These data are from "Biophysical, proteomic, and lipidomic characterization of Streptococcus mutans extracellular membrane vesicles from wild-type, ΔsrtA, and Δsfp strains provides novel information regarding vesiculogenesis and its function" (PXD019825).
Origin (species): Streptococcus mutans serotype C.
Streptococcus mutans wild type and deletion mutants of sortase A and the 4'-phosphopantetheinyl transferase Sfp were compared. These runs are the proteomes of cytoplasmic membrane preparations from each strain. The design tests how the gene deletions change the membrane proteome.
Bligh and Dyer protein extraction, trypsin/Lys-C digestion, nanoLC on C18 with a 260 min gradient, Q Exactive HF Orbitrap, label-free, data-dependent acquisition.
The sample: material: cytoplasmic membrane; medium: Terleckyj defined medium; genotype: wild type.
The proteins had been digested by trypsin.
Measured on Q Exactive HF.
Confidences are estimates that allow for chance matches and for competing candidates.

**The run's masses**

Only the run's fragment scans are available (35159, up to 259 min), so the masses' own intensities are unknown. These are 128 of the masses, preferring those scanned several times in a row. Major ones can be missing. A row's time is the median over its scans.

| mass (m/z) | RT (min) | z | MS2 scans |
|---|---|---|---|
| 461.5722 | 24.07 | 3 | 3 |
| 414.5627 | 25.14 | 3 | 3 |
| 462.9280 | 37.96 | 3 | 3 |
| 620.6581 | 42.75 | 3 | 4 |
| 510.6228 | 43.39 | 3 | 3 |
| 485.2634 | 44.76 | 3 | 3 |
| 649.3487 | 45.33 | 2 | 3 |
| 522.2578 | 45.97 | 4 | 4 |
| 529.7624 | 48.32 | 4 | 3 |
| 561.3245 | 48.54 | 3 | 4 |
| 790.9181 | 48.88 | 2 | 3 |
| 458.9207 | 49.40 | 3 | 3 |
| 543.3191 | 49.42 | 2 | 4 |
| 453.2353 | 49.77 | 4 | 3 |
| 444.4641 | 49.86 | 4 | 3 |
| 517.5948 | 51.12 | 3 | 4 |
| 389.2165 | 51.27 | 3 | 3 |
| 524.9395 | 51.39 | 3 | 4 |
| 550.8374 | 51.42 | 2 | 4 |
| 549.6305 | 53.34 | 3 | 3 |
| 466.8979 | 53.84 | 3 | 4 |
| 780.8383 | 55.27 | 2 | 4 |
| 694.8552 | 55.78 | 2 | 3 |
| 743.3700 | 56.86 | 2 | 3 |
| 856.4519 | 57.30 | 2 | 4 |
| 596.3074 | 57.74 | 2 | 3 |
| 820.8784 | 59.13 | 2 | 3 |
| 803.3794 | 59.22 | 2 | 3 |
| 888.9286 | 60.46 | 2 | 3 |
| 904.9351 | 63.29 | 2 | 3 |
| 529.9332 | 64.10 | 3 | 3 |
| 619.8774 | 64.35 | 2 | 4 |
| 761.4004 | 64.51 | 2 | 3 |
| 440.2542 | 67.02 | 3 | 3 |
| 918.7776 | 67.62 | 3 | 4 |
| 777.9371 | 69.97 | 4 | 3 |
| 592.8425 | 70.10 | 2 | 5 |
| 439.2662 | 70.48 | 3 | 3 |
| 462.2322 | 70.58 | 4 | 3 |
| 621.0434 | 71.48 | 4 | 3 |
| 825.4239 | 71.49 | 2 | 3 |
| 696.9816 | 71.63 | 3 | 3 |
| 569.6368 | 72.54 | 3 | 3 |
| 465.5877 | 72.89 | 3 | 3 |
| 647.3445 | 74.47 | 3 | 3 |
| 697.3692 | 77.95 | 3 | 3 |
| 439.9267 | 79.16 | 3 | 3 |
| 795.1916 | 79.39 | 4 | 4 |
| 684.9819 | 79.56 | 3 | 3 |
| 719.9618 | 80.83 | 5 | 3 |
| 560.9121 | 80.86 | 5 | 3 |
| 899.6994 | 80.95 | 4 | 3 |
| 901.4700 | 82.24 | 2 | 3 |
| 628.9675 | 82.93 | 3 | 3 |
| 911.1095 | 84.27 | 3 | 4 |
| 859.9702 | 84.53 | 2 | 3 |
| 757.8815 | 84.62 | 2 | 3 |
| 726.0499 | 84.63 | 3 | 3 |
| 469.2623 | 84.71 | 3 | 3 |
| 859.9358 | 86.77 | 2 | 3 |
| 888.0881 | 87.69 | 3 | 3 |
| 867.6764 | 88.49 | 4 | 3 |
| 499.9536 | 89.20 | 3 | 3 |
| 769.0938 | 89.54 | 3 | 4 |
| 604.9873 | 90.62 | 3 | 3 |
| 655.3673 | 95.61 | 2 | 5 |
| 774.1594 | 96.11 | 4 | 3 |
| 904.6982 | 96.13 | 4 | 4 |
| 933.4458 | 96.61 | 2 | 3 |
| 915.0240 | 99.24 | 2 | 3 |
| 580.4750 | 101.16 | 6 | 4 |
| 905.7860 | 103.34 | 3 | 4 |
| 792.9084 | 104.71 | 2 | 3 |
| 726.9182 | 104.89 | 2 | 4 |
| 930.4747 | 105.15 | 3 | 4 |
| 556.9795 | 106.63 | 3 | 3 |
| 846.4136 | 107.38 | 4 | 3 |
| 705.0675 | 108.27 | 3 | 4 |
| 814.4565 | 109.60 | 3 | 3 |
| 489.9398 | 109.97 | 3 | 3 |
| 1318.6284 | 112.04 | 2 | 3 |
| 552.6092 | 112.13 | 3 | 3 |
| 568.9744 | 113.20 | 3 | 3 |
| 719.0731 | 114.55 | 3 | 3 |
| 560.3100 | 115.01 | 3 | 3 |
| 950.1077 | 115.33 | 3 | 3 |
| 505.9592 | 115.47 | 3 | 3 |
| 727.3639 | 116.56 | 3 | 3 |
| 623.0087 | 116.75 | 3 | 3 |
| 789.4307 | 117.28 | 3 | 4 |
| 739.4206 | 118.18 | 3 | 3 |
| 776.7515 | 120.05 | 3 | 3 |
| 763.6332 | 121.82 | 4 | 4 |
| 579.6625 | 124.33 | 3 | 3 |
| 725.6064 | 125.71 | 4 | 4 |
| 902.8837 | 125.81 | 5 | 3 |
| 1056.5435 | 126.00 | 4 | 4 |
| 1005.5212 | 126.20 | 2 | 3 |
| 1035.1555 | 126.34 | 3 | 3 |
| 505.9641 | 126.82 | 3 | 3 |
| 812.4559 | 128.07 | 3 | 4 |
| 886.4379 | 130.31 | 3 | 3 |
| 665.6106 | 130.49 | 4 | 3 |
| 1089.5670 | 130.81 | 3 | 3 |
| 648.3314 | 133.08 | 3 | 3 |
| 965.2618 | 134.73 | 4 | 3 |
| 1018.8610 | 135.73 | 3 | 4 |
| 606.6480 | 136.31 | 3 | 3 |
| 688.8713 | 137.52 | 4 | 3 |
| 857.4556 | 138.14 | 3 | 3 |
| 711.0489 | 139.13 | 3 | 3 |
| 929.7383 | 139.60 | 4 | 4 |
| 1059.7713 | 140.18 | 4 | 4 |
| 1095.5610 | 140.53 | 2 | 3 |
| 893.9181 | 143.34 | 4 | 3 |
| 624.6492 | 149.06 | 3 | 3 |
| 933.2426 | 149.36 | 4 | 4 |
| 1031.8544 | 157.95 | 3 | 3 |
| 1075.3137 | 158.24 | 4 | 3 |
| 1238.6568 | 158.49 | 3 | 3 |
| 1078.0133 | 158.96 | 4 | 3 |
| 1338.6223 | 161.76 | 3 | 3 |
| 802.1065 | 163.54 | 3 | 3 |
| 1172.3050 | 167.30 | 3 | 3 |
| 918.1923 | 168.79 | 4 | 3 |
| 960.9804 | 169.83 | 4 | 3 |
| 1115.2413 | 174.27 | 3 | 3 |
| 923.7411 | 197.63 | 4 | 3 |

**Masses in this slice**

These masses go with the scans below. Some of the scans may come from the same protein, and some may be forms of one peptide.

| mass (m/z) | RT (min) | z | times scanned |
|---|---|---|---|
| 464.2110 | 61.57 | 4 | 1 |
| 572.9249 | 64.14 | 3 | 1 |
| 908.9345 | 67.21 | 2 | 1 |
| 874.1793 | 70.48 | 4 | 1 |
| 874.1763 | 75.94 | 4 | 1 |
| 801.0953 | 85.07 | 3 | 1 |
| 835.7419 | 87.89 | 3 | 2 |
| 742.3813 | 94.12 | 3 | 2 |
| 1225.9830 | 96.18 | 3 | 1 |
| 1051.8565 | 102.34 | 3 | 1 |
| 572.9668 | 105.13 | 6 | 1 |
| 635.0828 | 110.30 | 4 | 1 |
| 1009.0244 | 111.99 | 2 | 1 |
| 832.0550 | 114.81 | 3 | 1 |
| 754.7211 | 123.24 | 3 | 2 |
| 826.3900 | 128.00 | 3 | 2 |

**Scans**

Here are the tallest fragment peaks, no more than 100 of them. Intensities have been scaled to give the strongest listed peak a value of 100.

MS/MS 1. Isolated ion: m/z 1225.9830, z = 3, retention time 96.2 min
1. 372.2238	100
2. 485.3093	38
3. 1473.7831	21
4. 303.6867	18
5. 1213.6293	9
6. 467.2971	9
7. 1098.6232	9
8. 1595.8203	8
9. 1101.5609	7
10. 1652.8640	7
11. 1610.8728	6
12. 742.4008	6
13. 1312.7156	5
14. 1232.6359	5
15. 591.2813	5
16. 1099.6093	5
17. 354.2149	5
Best match: IKKDPSTAADVFSLPHDQLGQLVDSGVIQEIPQK as its M+2 isotope
Assignment confidence: low, 40%
Other candidates: IKKDPSTAADVFSLPHDQ[Deamidated]LGQLVDSGVIQEIPQK as its M+1 isotope, low, 40%; IKKDPSTAADVFSLPHDQLGQ[Deamidated]LVDSGVIQEIPQK as its M+1 isotope, very low, 5%
The 1 Da shift has two readings: isotope or deamidation.
Peak labels (first sequence): 372.2238 [y3], 742.4008 [y6], 1098.6232 [y10], 1213.6293 [y11], 1312.7156 [y12], 1610.8728 [y15], 1652.8640 [y31²⁺], 485.3093 [b4], 1473.7831 [b14], 354.2149 [y3-H2O], 467.2971 [b4-H2O]

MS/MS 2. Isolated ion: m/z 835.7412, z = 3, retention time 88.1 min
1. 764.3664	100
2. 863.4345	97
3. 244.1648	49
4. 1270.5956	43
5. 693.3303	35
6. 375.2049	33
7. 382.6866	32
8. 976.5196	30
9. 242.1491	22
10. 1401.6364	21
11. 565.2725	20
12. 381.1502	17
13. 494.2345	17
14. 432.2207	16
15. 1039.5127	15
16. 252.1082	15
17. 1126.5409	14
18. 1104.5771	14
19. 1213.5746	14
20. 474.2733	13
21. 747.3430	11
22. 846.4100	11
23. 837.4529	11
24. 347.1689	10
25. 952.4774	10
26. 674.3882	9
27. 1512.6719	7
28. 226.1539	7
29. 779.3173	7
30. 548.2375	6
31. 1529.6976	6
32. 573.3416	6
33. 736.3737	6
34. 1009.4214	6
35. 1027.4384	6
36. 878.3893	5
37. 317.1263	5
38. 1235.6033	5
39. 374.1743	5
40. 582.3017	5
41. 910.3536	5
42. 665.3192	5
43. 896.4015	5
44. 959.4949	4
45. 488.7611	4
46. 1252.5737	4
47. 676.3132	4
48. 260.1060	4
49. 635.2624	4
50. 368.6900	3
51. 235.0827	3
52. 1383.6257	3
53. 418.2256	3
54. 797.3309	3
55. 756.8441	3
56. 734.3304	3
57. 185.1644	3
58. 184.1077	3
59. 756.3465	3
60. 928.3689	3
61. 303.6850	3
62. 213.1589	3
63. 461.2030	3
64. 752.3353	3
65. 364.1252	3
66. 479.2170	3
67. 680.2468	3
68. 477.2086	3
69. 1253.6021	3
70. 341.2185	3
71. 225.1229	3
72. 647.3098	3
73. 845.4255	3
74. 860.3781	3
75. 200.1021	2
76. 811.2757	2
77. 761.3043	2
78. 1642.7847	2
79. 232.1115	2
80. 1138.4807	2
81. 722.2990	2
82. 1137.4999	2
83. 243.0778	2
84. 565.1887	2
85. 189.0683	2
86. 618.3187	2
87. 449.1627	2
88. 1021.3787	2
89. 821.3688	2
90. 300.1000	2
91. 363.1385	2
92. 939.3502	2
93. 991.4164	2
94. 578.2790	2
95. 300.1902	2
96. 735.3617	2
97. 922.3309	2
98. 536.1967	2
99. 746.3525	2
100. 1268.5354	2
Best match: NHELAQAVIQMGSSSDYTVVMPK
Assignment confidence: very high, 99%
Peak labels: 244.1648 [y2], 375.2049 [y3], 474.2733 [y4], 573.3416 [y5], 674.3882 [y6], 837.4529 [y7], 952.4774 [y8], 1039.5127 [y9], 1126.5409 [y10], 1213.5746 [y11], 1270.5956 [y12], 1401.6364 [y13], 1529.6976 [y14], 1642.7847 [y15], 252.1082 [b2], 381.1502 [b3], 494.2345 [b4], 565.2725 [b5], 693.3303 [b6], 347.1689 [b6²⁺], 764.3664 [b7], 382.6866 [b7²⁺], 863.4345 [b8], 432.2207 [b8²⁺], 976.5196 [b9], 488.7611 [b9²⁺], 1104.5771 [b10], 226.1539 [y2-H2O], 1252.5737 [y12-H2O], 1383.6257 [y13-H2O], 1512.6719 [y14-NH3], 756.3465 [y14-H2O²⁺], 756.8441 [y14-NH3²⁺], 235.0827 [b2-NH3], 363.1385 [b3-H2O], 364.1252 [b3-NH3], 477.2086 [b4-NH3], 746.3525 [b7-H2O], 747.3430 [b7-NH3], 374.1743 [b7-NH3²⁺], 845.4255 [b8-H2O], 846.4100 [b8-NH3], 959.4949 [b9-NH3], 736.3737 [a7], 185.1644 [int VI-CO], 189.0683 [int MG], 200.1021 [int AQ], 213.1589 [int VI], 232.1115 [int QM-CO], 242.1491 [int IQ], 260.1060 [int QM], 300.1902 [int TVV], 317.1263 [int QMG], 341.2185 [int VIQ]

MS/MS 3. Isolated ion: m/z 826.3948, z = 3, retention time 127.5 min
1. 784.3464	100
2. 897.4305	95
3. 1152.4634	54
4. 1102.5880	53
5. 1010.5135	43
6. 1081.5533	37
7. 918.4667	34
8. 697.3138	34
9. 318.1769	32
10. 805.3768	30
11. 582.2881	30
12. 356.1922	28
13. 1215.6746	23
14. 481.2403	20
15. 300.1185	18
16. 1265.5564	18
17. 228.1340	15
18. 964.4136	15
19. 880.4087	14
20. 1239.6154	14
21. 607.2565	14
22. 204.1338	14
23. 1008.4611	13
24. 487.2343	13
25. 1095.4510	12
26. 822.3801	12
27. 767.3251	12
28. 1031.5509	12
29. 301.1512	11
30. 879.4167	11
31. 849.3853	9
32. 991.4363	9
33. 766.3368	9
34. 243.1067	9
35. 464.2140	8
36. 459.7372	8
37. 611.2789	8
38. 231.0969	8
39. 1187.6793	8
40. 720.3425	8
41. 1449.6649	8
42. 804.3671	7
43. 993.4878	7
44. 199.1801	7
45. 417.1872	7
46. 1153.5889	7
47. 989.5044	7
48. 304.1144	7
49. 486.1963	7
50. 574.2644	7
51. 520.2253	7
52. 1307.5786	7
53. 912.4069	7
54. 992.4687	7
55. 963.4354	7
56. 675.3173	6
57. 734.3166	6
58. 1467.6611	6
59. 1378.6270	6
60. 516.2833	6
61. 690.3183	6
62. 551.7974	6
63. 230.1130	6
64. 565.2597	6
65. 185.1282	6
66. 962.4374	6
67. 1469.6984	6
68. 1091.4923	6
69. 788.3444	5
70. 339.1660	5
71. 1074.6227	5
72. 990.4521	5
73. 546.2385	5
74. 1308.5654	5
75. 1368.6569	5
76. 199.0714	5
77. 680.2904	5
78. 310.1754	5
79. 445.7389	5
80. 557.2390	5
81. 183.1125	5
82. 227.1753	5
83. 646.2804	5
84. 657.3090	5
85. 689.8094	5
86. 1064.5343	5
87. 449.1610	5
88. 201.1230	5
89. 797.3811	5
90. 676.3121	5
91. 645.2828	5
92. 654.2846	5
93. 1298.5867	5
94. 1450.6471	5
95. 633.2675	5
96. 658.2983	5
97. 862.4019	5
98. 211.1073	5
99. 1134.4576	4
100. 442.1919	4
Best match: LNQMSTFWTESAAILSDTYNGK
Assignment confidence: very high, 99%
Peak labels: 204.1338 [y2], 318.1769 [y3], 481.2403 [y4], 582.2881 [y5], 697.3138 [y6], 784.3464 [y7], 897.4305 [y8], 1010.5135 [y9], 1081.5533 [y10], 1239.6154 [y12], 1368.6569 [y13], 1469.6984 [y14], 228.1340 [b2], 356.1922 [b3], 487.2343 [b4], 574.2644 [b5], 675.3173 [b6], 822.3801 [b7], 1008.4611 [b8], 1467.6611 [b13], 301.1512 [y3-NH3], 464.2140 [y4-NH3], 565.2597 [y5-NH3], 680.2904 [y6-NH3], 766.3368 [y7-H2O], 767.3251 [y7-NH3], 879.4167 [y8-H2O], 880.4087 [y8-NH3], 993.4878 [y9-NH3], 1064.5343 [y10-NH3], 211.1073 [b2-NH3], 339.1660 [b3-NH3], 557.2390 [b5-NH3], 804.3671 [b7-H2O], 990.4521 [b8-H2O], 991.4363 [b8-NH3], 1091.4923 [b9-H2O], 1307.5786 [b11-H2O], 1308.5654 [b11-NH3], 183.1125 [int LS-H2O], 185.1282 [int AI], 199.1801 [int IL-CO], 201.1230 [int LS], 227.1753 [int IL], 230.1130 [int SAA], 231.0969 [int TE], 243.1067 [int NQ], 304.1144 [int SDT]

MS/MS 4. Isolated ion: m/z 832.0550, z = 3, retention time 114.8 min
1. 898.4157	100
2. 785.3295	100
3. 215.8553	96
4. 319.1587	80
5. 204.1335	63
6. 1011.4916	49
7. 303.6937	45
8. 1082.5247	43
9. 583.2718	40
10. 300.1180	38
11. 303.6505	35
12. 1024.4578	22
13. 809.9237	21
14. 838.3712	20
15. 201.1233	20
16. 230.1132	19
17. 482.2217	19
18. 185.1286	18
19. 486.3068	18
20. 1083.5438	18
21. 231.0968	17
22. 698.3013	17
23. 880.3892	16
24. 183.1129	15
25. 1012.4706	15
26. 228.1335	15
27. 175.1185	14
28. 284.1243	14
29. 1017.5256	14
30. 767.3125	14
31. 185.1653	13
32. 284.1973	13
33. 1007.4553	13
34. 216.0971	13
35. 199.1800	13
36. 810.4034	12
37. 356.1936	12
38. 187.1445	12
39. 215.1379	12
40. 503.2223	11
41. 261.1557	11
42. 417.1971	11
Against scan 3, the neutral mass is about 16.98 Da heavier. The peaks in common include scan 3's b2, b3 and y2.
Best match: LNQM[Oxidation]STFWTESAAILSDTYN[Deamidated]GK
Assignment confidence: very high, 99%
Peak labels: 204.1335 [y2], 319.1587 [y3], 482.2217 [y4], 583.2718 [y5], 698.3013 [y6], 785.3295 [y7], 898.4157 [y8], 1011.4916 [y9], 1082.5247 [y10], 228.1335 [b2], 356.1936 [b3], 503.2223 [b4], 838.3712 [b7], 1024.4578 [b8], 767.3125 [y7-H2O], 880.3892 [y8-H2O], 183.1129 [int LS-H2O], 185.1286 [int AI], 201.1233 [int LS], 230.1132 [int SAA], 231.0968 [int TE], 417.1971 [int LSDT]

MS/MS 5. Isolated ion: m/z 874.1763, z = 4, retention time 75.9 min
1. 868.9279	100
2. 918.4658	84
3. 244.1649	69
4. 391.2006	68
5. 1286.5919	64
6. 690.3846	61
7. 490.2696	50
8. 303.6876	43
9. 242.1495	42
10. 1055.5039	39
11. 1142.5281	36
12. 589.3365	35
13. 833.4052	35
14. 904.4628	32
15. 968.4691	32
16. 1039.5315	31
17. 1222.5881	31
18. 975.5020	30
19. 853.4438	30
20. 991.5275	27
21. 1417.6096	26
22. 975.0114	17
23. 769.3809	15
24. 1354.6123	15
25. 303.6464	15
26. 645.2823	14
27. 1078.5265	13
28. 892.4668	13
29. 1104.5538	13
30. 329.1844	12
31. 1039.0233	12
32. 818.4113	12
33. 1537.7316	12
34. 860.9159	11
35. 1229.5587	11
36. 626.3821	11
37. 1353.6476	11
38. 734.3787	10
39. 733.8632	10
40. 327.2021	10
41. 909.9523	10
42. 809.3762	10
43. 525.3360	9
Best match: TVQNSDTVKNHELAQAVIQMGSSSDYTVVM[Oxidation]PK
Assignment confidence: very high, 99%
Peak labels: 244.1649 [y2], 391.2006 [y3], 490.2696 [y4], 589.3365 [y5], 690.3846 [y6], 853.4438 [y7], 968.4691 [y8], 1055.5039 [y9], 1142.5281 [y10], 1229.5587 [y11], 1286.5919 [y12], 1417.6096 [y13], 329.1844 [b3], 645.2823 [b6], 1353.6476 [b12], 733.8632 [b13²⁺], 1537.7316 [b14], 769.3809 [b14²⁺], 833.4052 [b15²⁺], 868.9279 [b16²⁺], 918.4658 [b17²⁺], 975.0114 [b18²⁺], 1039.0233 [b19²⁺], 1104.5538 [b20²⁺], 327.2021 [y3-CH4SO], 525.3360 [y5-CH4SO], 626.3821 [y6-CH4SO], 1222.5881 [y12-CH4SO], 909.9523 [b17-NH3²⁺], 242.1495 [int IQ]

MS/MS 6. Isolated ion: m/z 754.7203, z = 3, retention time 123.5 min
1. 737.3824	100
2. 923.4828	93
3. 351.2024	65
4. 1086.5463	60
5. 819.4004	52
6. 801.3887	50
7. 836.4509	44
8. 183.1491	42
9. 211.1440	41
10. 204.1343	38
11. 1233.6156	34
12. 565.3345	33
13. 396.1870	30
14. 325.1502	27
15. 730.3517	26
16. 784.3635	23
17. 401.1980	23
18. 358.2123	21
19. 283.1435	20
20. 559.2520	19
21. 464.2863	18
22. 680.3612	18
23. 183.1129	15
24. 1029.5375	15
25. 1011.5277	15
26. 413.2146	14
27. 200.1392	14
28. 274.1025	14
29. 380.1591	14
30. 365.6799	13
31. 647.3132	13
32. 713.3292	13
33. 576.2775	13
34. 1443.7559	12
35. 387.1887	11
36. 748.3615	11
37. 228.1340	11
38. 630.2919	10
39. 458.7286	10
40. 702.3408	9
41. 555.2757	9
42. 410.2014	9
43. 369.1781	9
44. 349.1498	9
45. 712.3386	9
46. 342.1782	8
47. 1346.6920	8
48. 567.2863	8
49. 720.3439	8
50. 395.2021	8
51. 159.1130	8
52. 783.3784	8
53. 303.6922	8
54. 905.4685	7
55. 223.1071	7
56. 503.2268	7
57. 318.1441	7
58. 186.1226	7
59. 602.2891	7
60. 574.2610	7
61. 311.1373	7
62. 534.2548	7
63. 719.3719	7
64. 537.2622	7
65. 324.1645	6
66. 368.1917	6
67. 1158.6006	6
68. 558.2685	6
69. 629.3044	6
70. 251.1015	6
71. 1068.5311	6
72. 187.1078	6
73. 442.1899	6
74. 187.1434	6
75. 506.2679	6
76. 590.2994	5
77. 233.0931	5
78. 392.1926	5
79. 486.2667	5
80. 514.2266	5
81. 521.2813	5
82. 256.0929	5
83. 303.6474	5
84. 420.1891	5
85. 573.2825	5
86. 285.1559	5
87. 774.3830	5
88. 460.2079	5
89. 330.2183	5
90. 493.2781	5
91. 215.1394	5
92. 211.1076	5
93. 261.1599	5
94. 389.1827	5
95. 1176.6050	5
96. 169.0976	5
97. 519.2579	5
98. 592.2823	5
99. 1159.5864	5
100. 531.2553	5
Best match: QVNAYATAPLFYSVGDTLFGK
Assignment confidence: very high, 99%
Peak labels: 204.1343 [y2], 351.2024 [y3], 464.2863 [y4], 565.3345 [y5], 680.3612 [y6], 737.3824 [y7], 836.4509 [y8], 923.4828 [y9], 1086.5463 [y10], 1233.6156 [y11], 1346.6920 [y12], 1443.7559 [y13], 228.1340 [b2], 342.1782 [b3], 413.2146 [b4], 576.2775 [b5], 647.3132 [b6], 748.3615 [b7], 819.4004 [b8], 1029.5375 [b10], 1176.6050 [b11], 186.1226 [y2-H2O], 187.1078 [y2-NH3], 719.3719 [y7-H2O], 905.4685 [y9-H2O], 1068.5311 [y10-H2O], 211.1076 [b2-NH3], 324.1645 [b3-H2O], 325.1502 [b3-NH3], 395.2021 [b4-H2O], 396.1870 [b4-NH3], 558.2685 [b5-H2O], 559.2520 [b5-NH3], 629.3044 [b6-H2O], 630.2919 [b6-NH3], 730.3517 [b7-H2O], 801.3887 [b8-H2O], 1011.5277 [b10-H2O], 1158.6006 [b11-H2O], 1159.5864 [b11-NH3], 200.1392 [a2], 169.0976 [int AP], 183.1491 [int PL-CO], 187.1434 [int TL-CO], 211.1440 [int PL], 215.1394 [int TL], 223.1071 [int YS-CO], 233.0931 [int YS-H2O], 251.1015 [int YS], 256.0929 [int GDT-H2O], 261.1599 [int LF], 274.1025 [int GDT], 283.1435 [int FY-CO], 285.1559 [int VNA], 311.1373 [int FY], 349.1498 [int NAY], 358.2123 [int PLF], 387.1887 [int GDTL], 420.1891 [int NAYA]

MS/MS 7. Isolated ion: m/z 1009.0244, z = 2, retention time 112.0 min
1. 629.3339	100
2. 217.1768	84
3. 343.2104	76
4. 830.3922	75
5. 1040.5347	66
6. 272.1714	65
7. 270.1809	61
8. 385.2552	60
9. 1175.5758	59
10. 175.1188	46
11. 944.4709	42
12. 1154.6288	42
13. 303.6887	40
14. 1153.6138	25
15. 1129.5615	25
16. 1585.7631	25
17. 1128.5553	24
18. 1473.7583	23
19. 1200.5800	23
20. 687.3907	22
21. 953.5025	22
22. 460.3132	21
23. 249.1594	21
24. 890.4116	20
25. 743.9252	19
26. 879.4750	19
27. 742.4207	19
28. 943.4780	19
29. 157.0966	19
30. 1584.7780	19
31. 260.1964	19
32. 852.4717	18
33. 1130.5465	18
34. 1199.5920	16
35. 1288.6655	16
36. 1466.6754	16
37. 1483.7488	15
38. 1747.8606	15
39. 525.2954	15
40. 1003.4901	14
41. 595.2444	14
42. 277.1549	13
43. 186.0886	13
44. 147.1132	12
Best match: GVIYTDNTLSTNMFSILK
Assignment confidence: high, 90%
Peak labels: 147.1132 [y1], 260.1964 [y2], 460.3132 [y4], 852.4717 [y7], 953.5025 [y8], 1040.5347 [y9], 1153.6138 [y10], 1483.7488 [y13], 1584.7780 [y14], 1747.8606 [y15], 157.0966 [b2], 270.1809 [b3]

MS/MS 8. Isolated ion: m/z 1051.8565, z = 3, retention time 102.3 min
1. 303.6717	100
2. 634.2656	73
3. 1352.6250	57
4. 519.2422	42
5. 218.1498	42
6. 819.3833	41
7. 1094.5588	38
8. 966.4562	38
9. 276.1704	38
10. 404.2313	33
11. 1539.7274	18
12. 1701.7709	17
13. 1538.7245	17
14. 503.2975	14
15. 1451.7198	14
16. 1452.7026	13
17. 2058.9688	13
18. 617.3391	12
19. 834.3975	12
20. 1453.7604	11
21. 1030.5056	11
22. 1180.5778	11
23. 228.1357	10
Best match: FKQVNAYATAPLFYSVGDTLFGKN[Deamidated]GEDAK as its M+1 isotope
Assignment confidence: high, 90%
Peak labels: 218.1498 [y2], 519.2422 [y5], 634.2656 [y6], 819.3833 [y8], 966.4562 [y9], 1180.5778 [y11], 1352.6250 [y13], 1451.7198 [y14], 1538.7245 [y15], 1701.7709 [y16], 2058.9688 [y19], 276.1704 [b2], 404.2313 [b3], 503.2975 [b4], 617.3391 [b5], 1094.5588 [b10], 228.1357 [int QV], 1539.7274 [y15 iso1]

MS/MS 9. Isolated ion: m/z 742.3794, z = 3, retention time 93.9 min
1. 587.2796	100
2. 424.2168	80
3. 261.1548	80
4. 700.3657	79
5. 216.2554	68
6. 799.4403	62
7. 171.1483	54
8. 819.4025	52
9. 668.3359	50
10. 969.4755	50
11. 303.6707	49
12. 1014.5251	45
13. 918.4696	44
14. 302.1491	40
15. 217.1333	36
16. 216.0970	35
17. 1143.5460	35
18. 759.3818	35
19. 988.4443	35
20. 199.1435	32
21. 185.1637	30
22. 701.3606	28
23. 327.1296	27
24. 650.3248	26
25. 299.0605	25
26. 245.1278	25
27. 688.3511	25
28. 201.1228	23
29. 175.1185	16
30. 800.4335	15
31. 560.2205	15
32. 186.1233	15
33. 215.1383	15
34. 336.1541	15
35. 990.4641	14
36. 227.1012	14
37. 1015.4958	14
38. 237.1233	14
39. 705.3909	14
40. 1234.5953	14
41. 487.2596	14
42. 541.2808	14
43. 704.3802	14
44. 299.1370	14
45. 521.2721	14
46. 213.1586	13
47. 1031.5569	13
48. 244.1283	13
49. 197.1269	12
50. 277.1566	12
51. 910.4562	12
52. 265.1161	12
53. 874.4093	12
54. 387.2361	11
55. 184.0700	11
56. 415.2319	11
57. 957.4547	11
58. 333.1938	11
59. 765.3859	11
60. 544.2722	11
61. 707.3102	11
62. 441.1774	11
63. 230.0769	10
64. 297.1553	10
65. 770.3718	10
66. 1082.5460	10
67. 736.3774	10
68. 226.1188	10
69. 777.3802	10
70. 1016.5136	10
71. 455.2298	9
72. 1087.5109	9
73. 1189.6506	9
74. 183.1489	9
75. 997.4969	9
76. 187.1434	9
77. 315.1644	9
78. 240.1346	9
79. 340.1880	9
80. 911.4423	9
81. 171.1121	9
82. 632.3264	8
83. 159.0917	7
Best match: GKTYAFPFGIESQVLYYNK
Assignment confidence: very high, 99%
Peak labels: 261.1548 [y2], 424.2168 [y3], 587.2796 [y4], 700.3657 [y5], 799.4403 [y6], 1014.5251 [y8], 1143.5460 [y9], 186.1233 [b2], 521.2721 [b5], 668.3359 [b6], 765.3859 [b7], 969.4755 [b9], 1082.5460 [b10], 244.1283 [y2-NH3], 910.4562 [y7-NH3], 997.4969 [y8-NH3], 650.3248 [b6-H2O], 736.3774 [p-H2O³⁺], 297.1553 [int SQV-H2O], 302.1491 [int PFG], 315.1644 [int SQV], 336.1541 [int TYA], 415.2319 [int PFGI], 441.1774 [int YYN], 544.2722 [int PFGIE]
Likely interfering peptide: VVAGGTYFNESALVDSEEVIK (3+), giving 199.1435 [b2], 704.3802 [y6], 819.4025 [y7], 918.4696 [y8], 1031.5569 [y9]

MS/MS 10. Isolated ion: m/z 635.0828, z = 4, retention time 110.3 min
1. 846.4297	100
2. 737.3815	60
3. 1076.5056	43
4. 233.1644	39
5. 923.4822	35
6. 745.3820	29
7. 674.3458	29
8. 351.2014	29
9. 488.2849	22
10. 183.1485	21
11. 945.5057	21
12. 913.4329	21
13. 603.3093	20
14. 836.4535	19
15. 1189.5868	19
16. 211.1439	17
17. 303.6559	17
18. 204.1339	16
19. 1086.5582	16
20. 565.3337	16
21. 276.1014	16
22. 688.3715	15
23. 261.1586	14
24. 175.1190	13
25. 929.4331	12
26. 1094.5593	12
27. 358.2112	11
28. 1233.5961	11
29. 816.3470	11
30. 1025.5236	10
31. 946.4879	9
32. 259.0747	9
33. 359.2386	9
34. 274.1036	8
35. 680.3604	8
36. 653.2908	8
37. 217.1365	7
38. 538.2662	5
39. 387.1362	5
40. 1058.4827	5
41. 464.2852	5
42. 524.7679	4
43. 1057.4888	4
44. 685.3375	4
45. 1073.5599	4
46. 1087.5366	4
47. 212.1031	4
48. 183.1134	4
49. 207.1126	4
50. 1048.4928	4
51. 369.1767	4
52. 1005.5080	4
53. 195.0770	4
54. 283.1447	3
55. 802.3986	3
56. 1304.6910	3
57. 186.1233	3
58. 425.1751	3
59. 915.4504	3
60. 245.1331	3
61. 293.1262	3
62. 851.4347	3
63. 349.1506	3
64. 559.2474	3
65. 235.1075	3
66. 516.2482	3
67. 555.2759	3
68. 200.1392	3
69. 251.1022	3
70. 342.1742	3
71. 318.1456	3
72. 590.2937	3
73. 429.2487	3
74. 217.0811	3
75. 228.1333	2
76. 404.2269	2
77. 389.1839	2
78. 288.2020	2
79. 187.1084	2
Against scan 6, the neutral mass is about 275.16 Da heavier. The peaks in common include scan 6's y4, y5, y6, y7, y8, y9, y10 and y11. Shifted by that mass: that scan's b4 to 688.3715 (b6 here), b5 to 851.4347 (b7 here), b8 to 1094.5593 (b10 here), b10 to 1304.6910 (b12 here).
Best match: FKQVNAYATAPLFYSVGDTLFGK
Assignment confidence: very high, 99%
Peak labels: 204.1339 [y2], 351.2014 [y3], 464.2852 [y4], 565.3337 [y5], 680.3604 [y6], 737.3815 [y7], 836.4535 [y8], 923.4822 [y9], 1086.5582 [y10], 1233.5961 [y11], 404.2269 [b3], 688.3715 [b6], 851.4347 [b7], 1094.5593 [b10], 1304.6910 [b12], 186.1233 [y2-H2O], 187.1084 [y2-NH3], 1005.5080 [b9-H2O], 274.1036 [int GDT], 342.1742 [int QVN], 349.1506 [int NAY], 358.2112 [int PLF], 429.2487 [int APLF]

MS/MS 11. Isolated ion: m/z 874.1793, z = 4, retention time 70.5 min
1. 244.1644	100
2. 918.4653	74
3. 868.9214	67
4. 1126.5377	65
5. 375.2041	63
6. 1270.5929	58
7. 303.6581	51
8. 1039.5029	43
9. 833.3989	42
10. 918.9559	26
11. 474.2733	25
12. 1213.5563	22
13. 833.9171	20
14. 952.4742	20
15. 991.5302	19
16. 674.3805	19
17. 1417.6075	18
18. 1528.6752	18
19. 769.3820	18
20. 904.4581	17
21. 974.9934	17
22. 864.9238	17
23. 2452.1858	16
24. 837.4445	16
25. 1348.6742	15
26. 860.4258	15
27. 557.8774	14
Same precursor as scan 5, but 5 min earlier. A modification may sit on another residue here, which would move the fragments between the two sites. The peaks in common include that scan's b14²⁺, b15²⁺, b16²⁺, b17²⁺, b18²⁺, y2 and y13.
Best match: TVQNSDTVKNHELAQAVIQM[Oxidation]GSSSDYTVVMPK
Assignment confidence: very high, 99%
Peak labels: 244.1644 [y2], 375.2041 [y3], 474.2733 [y4], 674.3805 [y6], 837.4445 [y7], 952.4742 [y8], 1039.5029 [y9], 1126.5377 [y10], 1213.5563 [y11], 1270.5929 [y12], 1417.6075 [y13], 769.3820 [b14²⁺], 833.3989 [b15²⁺], 868.9214 [b16²⁺], 918.4653 [b17²⁺], 974.9934 [b18²⁺], 1528.6752 [y14-NH3], 860.4258 [b16-NH3²⁺]

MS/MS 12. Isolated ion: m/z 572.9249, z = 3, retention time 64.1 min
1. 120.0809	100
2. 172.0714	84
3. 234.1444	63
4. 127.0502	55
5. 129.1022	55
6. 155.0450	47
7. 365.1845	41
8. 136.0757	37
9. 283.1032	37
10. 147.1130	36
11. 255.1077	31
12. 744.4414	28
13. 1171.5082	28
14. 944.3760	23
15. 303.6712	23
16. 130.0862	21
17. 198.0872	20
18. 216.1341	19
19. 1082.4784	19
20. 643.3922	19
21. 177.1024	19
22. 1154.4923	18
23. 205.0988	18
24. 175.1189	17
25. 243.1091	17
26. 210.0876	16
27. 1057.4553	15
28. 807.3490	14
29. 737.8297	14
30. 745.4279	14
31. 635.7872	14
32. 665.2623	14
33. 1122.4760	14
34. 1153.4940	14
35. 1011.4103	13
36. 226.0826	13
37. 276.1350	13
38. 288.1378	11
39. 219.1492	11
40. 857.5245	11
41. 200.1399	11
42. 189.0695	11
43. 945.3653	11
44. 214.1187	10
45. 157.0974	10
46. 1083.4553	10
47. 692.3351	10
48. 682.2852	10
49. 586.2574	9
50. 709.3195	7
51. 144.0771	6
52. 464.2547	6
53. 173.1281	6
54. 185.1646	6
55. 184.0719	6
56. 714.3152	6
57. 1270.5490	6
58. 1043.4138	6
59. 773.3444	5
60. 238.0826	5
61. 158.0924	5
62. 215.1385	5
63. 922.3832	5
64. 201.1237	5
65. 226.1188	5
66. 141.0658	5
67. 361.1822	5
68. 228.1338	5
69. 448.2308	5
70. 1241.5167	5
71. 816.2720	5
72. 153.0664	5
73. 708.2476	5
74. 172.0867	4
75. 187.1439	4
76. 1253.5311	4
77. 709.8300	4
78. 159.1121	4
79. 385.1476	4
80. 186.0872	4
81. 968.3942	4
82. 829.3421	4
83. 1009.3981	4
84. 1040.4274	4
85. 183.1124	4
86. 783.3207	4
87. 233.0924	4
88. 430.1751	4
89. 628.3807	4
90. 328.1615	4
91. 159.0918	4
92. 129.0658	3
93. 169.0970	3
Best match: GNAGFVNLDDNNVMSK plus a sodium ion in place of a proton (+21.982 Da), site not determined
Assignment confidence: high, 90%
Peak labels: 147.1130 [y1], 234.1444 [y2], 365.1845 [y3], 464.2547 [y4], 692.3351 [y6], 829.3421 [y7], 944.3760 [y8], 1057.4553 [y9], 1171.5082 [y10], 586.2574 [y10²⁺], 1270.5490 [y11], 635.7872 [y11²⁺], 709.3195 [y12²⁺], 737.8297 [y13²⁺], 773.3444 [y14²⁺], 172.0714 [b2], 243.1091 [b3], 1253.5311 [b12], 129.1022 [y1-H2O], 130.0862 [y1-NH3], 216.1341 [y2-H2O], 1040.4274 [y9-NH3], 1153.4940 [y10-H2O], 1154.4923 [y10-NH3], 155.0450 [b2-NH3], 226.0826 [b3-NH3], 283.1032 [b4-NH3], 430.1751 [b5-NH3], 144.0771 [a2], 129.0658 [int AG], 158.0924 [int NA-CO], 177.1024 [int GF-CO], 186.0872 [int NA], 200.1399 [int NL-CO], 205.0988 [int GF], 214.1187 [int VN], 228.1338 [int NL], 276.1350 [int AGF], 328.1615 [int NNV], 120.0809 [immonium F]

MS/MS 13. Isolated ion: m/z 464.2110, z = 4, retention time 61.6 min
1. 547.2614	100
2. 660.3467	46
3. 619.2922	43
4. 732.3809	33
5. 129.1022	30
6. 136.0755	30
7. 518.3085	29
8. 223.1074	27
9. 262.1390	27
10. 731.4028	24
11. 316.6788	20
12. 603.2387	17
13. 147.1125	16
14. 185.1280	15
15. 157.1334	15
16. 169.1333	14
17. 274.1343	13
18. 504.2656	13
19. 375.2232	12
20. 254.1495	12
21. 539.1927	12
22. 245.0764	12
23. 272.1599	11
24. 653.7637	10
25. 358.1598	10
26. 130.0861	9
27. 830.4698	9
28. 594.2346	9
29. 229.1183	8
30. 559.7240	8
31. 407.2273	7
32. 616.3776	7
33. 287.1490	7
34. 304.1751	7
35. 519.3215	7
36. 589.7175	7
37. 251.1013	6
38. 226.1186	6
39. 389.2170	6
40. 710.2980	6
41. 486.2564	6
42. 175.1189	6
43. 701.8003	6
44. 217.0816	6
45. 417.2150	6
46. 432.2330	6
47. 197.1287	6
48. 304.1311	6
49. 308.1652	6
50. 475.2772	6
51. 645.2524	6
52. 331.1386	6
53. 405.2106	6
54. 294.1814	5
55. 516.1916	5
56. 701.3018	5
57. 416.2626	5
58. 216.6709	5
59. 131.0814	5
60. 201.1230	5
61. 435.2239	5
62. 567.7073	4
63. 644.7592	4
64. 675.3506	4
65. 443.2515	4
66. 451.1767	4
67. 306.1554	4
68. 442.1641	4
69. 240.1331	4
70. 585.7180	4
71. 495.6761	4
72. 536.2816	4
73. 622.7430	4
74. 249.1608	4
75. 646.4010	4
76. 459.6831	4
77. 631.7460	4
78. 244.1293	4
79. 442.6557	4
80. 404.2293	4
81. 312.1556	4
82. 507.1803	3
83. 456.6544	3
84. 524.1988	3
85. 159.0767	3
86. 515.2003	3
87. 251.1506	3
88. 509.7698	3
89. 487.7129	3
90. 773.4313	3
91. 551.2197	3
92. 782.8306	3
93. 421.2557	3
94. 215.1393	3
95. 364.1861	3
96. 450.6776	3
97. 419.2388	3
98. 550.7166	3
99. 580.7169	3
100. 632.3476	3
Best match: LASYLTSAESQENQFK with a calcium ion in place of two protons (+37.947 Da); the site is not settled
Assignment confidence: high, 90%
Peak labels: 147.1125 [y1], 294.1814 [y2], 536.2816 [y4], 459.6831 [y7²⁺], 559.7240 [y9²⁺], 603.2387 [y10²⁺], 653.7637 [y11²⁺], 185.1280 [b2], 272.1599 [b3], 435.2239 [b4], 129.1022 [y1-H2O], 130.0861 [y1-NH3], 404.2293 [y3-H2O], 405.2106 [y3-NH3], 450.6776 [y7-H2O²⁺], 515.2003 [y8-H2O²⁺], 550.7166 [y9-H2O²⁺], 594.2346 [y10-H2O²⁺], 644.7592 [y11-H2O²⁺], 645.2524 [y11-NH3²⁺], 701.3018 [y12-H2O²⁺], 782.8306 [y13-H2O²⁺], 254.1495 [b3-H2O], 417.2150 [b4-H2O], 157.1334 [a2], 407.2273 [a4], 364.1861 [int SYL], 136.0755 [immonium Y], 551.2197 [y9-H2O²⁺ iso1], 701.8003 [y12-H2O²⁺ iso1]

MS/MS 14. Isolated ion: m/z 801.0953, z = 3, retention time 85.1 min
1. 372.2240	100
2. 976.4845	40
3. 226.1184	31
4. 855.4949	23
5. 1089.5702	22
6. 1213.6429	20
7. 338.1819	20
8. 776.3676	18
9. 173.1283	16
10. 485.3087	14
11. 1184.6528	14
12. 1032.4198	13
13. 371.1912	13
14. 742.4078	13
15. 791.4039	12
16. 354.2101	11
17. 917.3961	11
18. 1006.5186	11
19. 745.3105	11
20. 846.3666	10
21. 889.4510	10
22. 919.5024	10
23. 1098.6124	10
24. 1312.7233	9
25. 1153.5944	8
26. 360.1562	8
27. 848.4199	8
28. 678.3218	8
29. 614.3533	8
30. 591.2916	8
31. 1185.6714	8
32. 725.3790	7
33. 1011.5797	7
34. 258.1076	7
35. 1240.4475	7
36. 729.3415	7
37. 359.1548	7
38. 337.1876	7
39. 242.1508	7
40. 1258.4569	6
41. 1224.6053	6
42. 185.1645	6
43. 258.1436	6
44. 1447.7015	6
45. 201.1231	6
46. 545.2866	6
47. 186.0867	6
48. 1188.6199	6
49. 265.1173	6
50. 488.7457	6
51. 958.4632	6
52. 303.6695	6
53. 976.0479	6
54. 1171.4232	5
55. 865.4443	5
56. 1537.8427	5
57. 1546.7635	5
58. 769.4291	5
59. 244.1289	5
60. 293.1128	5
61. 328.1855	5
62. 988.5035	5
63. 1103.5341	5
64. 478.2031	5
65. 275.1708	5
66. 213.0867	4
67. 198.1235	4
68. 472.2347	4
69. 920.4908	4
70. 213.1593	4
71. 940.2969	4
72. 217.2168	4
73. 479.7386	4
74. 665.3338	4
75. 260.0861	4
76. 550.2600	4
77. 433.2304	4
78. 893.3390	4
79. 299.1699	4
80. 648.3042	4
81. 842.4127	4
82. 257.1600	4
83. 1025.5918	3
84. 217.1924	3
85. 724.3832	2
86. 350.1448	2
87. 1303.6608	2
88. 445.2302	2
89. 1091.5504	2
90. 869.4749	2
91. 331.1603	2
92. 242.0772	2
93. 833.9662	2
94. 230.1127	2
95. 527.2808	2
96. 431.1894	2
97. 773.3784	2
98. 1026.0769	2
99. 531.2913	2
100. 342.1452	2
Best match: SLPHDQLGQLVDSGVIQEIPQK
Assignment confidence: very high, 99%
Peak labels: 275.1708 [y2], 372.2240 [y3], 485.3087 [y4], 614.3533 [y5], 742.4078 [y6], 855.4949 [y7], 1011.5797 [y9], 1098.6124 [y10], 1213.6429 [y11], 1312.7233 [y12], 201.1231 [b2], 550.2600 [b5], 678.3218 [b6], 791.4039 [b7], 848.4199 [b8], 976.4845 [b9], 488.7457 [b9²⁺], 1089.5702 [b10], 545.2866 [b10²⁺], 1188.6199 [b11], 1303.6608 [b12], 1447.7015 [b14], 1546.7635 [b15], 257.1600 [y2-H2O], 258.1436 [y2-NH3], 354.2101 [y3-H2O], 299.1699 [y5-NH3²⁺], 725.3790 [y6-NH3], 958.4632 [b9-H2O], 479.7386 [b9-H2O²⁺], 1006.5186 [b19-H2O²⁺], 173.1283 [a2], 185.1645 [int LV-CO], 186.0867 [int GQ], 198.1235 [int PQ-CO], 213.1593 [int LV], 226.1184 [int PQ], 230.1127 [int QE-CO], 242.0772 [int DSG-H2O], 242.1508 [int QL], 244.1289 [int SGV], 258.1076 [int QE], 260.0861 [int DSG], 328.1855 [int LVD], 350.1448 [int PHD], 359.1548 [int VDSG], 371.1912 [int IQE], 478.2031 [int PHDQ], 591.2916 [int PHDQL], 648.3042 [int PHDQLG]

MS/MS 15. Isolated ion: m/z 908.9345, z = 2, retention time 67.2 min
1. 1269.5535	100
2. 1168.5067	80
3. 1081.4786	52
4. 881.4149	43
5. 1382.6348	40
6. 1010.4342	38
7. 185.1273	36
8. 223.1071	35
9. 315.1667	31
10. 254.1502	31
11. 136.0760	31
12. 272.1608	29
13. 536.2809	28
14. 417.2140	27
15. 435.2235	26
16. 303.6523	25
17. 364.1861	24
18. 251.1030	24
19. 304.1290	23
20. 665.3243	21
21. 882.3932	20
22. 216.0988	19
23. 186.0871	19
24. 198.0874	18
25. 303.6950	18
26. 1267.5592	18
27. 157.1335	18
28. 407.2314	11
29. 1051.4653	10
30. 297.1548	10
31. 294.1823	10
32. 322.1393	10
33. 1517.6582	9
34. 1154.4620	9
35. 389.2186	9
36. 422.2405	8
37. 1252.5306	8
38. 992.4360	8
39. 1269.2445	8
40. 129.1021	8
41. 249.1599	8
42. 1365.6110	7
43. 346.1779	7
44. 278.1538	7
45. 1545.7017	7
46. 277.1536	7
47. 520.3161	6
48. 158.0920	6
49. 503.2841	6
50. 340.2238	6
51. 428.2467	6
Compared with scan 13, this peptide measures about 36.96 Da lighter. Shared peaks include that scan's b2, b3, b4, y2 and y4.
Best match: LASYLTSAESQ[Deamidated]ENQFK
Assignment confidence: high, 95%
Peak labels: 294.1823 [y2], 422.2405 [y3], 536.2809 [y4], 665.3243 [y5], 1010.4342 [y8], 1081.4786 [y9], 1168.5067 [y10], 1269.5535 [y11], 1382.6348 [y12], 1545.7017 [y13], 185.1273 [b2], 272.1608 [b3], 435.2235 [b4], 129.1021 [y1-H2O], 277.1536 [y2-NH3], 992.4360 [y8-H2O], 1252.5306 [y11-NH3], 1365.6110 [y12-NH3], 254.1502 [b3-H2O], 417.2140 [b4-H2O], 157.1335 [a2], 223.1071 [int SY-CO], 251.1030 [int SY], 304.1290 [int ASY-H2O], 322.1393 [int ASY], 346.1779 [int SYL-H2O], 364.1861 [int SYL], 136.0760 [immonium Y]

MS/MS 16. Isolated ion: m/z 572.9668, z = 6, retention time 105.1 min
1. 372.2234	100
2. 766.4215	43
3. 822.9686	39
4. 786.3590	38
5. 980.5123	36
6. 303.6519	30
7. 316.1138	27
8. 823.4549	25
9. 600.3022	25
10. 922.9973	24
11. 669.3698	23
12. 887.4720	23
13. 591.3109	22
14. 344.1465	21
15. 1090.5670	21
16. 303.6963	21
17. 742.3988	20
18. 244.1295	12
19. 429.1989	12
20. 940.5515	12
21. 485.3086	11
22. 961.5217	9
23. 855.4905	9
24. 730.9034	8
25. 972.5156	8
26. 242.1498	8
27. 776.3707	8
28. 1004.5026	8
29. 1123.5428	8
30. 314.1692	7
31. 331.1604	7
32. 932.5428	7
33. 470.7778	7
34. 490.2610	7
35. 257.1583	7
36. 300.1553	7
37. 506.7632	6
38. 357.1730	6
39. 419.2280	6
Relative to scan 14, this peptide measures about 1031.49 Da heavier. Shared peaks include scan 14's y3, y4, y6 and y7. Shifted by that mass, divided by the ion's charge: scan 14's b9²⁺ to 1004.5026 (b19²⁺ here).
Best match: KDPSTAADVFSLPHDQLGQLVDSGVIQEIPQK
Assignment confidence: high, 90%
Peak labels: 372.2234 [y3], 485.3086 [y4], 742.3988 [y6], 855.4905 [y7], 244.1295 [b2], 600.3022 [b6], 786.3590 [b8], 1004.5026 [b19²⁺], 257.1583 [y2-H2O], 331.1604 [int STAA]

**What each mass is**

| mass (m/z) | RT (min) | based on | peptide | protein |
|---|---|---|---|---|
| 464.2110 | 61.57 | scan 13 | LASYLTSAESQENQFK + a calcium ion in place of two protons (+37.947 Da) (site open) | malX |
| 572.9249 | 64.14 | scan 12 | GNAGFVNLDDNNVMSK and a sodium ion in place of a proton (+21.982 Da), position not fixed by the fragments | malX |
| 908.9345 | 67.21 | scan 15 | LASYLTSAESQ[Deamidated]ENQFK | malX |
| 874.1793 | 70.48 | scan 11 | TVQNSDTVKNHELAQAVIQM[Oxidation]GSSSDYTVVMPK | malX |
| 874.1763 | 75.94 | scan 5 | TVQNSDTVKNHELAQAVIQMGSSSDYTVVM[Oxidation]PK | malX |
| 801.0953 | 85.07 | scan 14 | SLPHDQLGQLVDSGVIQEIPQK | malX |
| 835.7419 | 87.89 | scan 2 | NHELAQAVIQMGSSSDYTVVMPK | malX |
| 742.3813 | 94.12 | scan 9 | GKTYAFPFGIESQVLYYNK | malX |
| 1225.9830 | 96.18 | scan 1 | IKKDPSTAADVFSLPHDQLGQLVDSGVIQEIPQK as its M+2 isotope (uncertain) | malX |
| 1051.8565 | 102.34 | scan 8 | FKQVNAYATAPLFYSVGDTLFGKN[Deamidated]GEDAK as its M+1 isotope | malX |
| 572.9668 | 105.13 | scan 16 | KDPSTAADVFSLPHDQLGQLVDSGVIQEIPQK | malX |
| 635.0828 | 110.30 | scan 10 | FKQVNAYATAPLFYSVGDTLFGK | malX |
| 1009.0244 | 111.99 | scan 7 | GVIYTDNTLSTNMFSILK | Peptide synthetase (Q8DTJ2) |
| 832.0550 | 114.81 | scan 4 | LNQM[Oxidation]STFWTESAAILSDTYN[Deamidated]GK | malX |
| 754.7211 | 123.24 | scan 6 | QVNAYATAPLFYSVGDTLFGK | malX |
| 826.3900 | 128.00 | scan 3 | LNQMSTFWTESAAILSDTYNGK | malX |

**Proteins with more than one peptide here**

- Scans 1, 2, 3, 4, 5, 6, 8, 9, 10, 11, 12, 13, 14, 15 and 16: 12 peptides of Maltose/maltodextrin ABC transporter, sugar-binding protein MalX (malX, Q8DT28). These scans cover residues 80-113, 134-152, 176-204, 225-240, 314-329 and 341-394 of its 415 residues.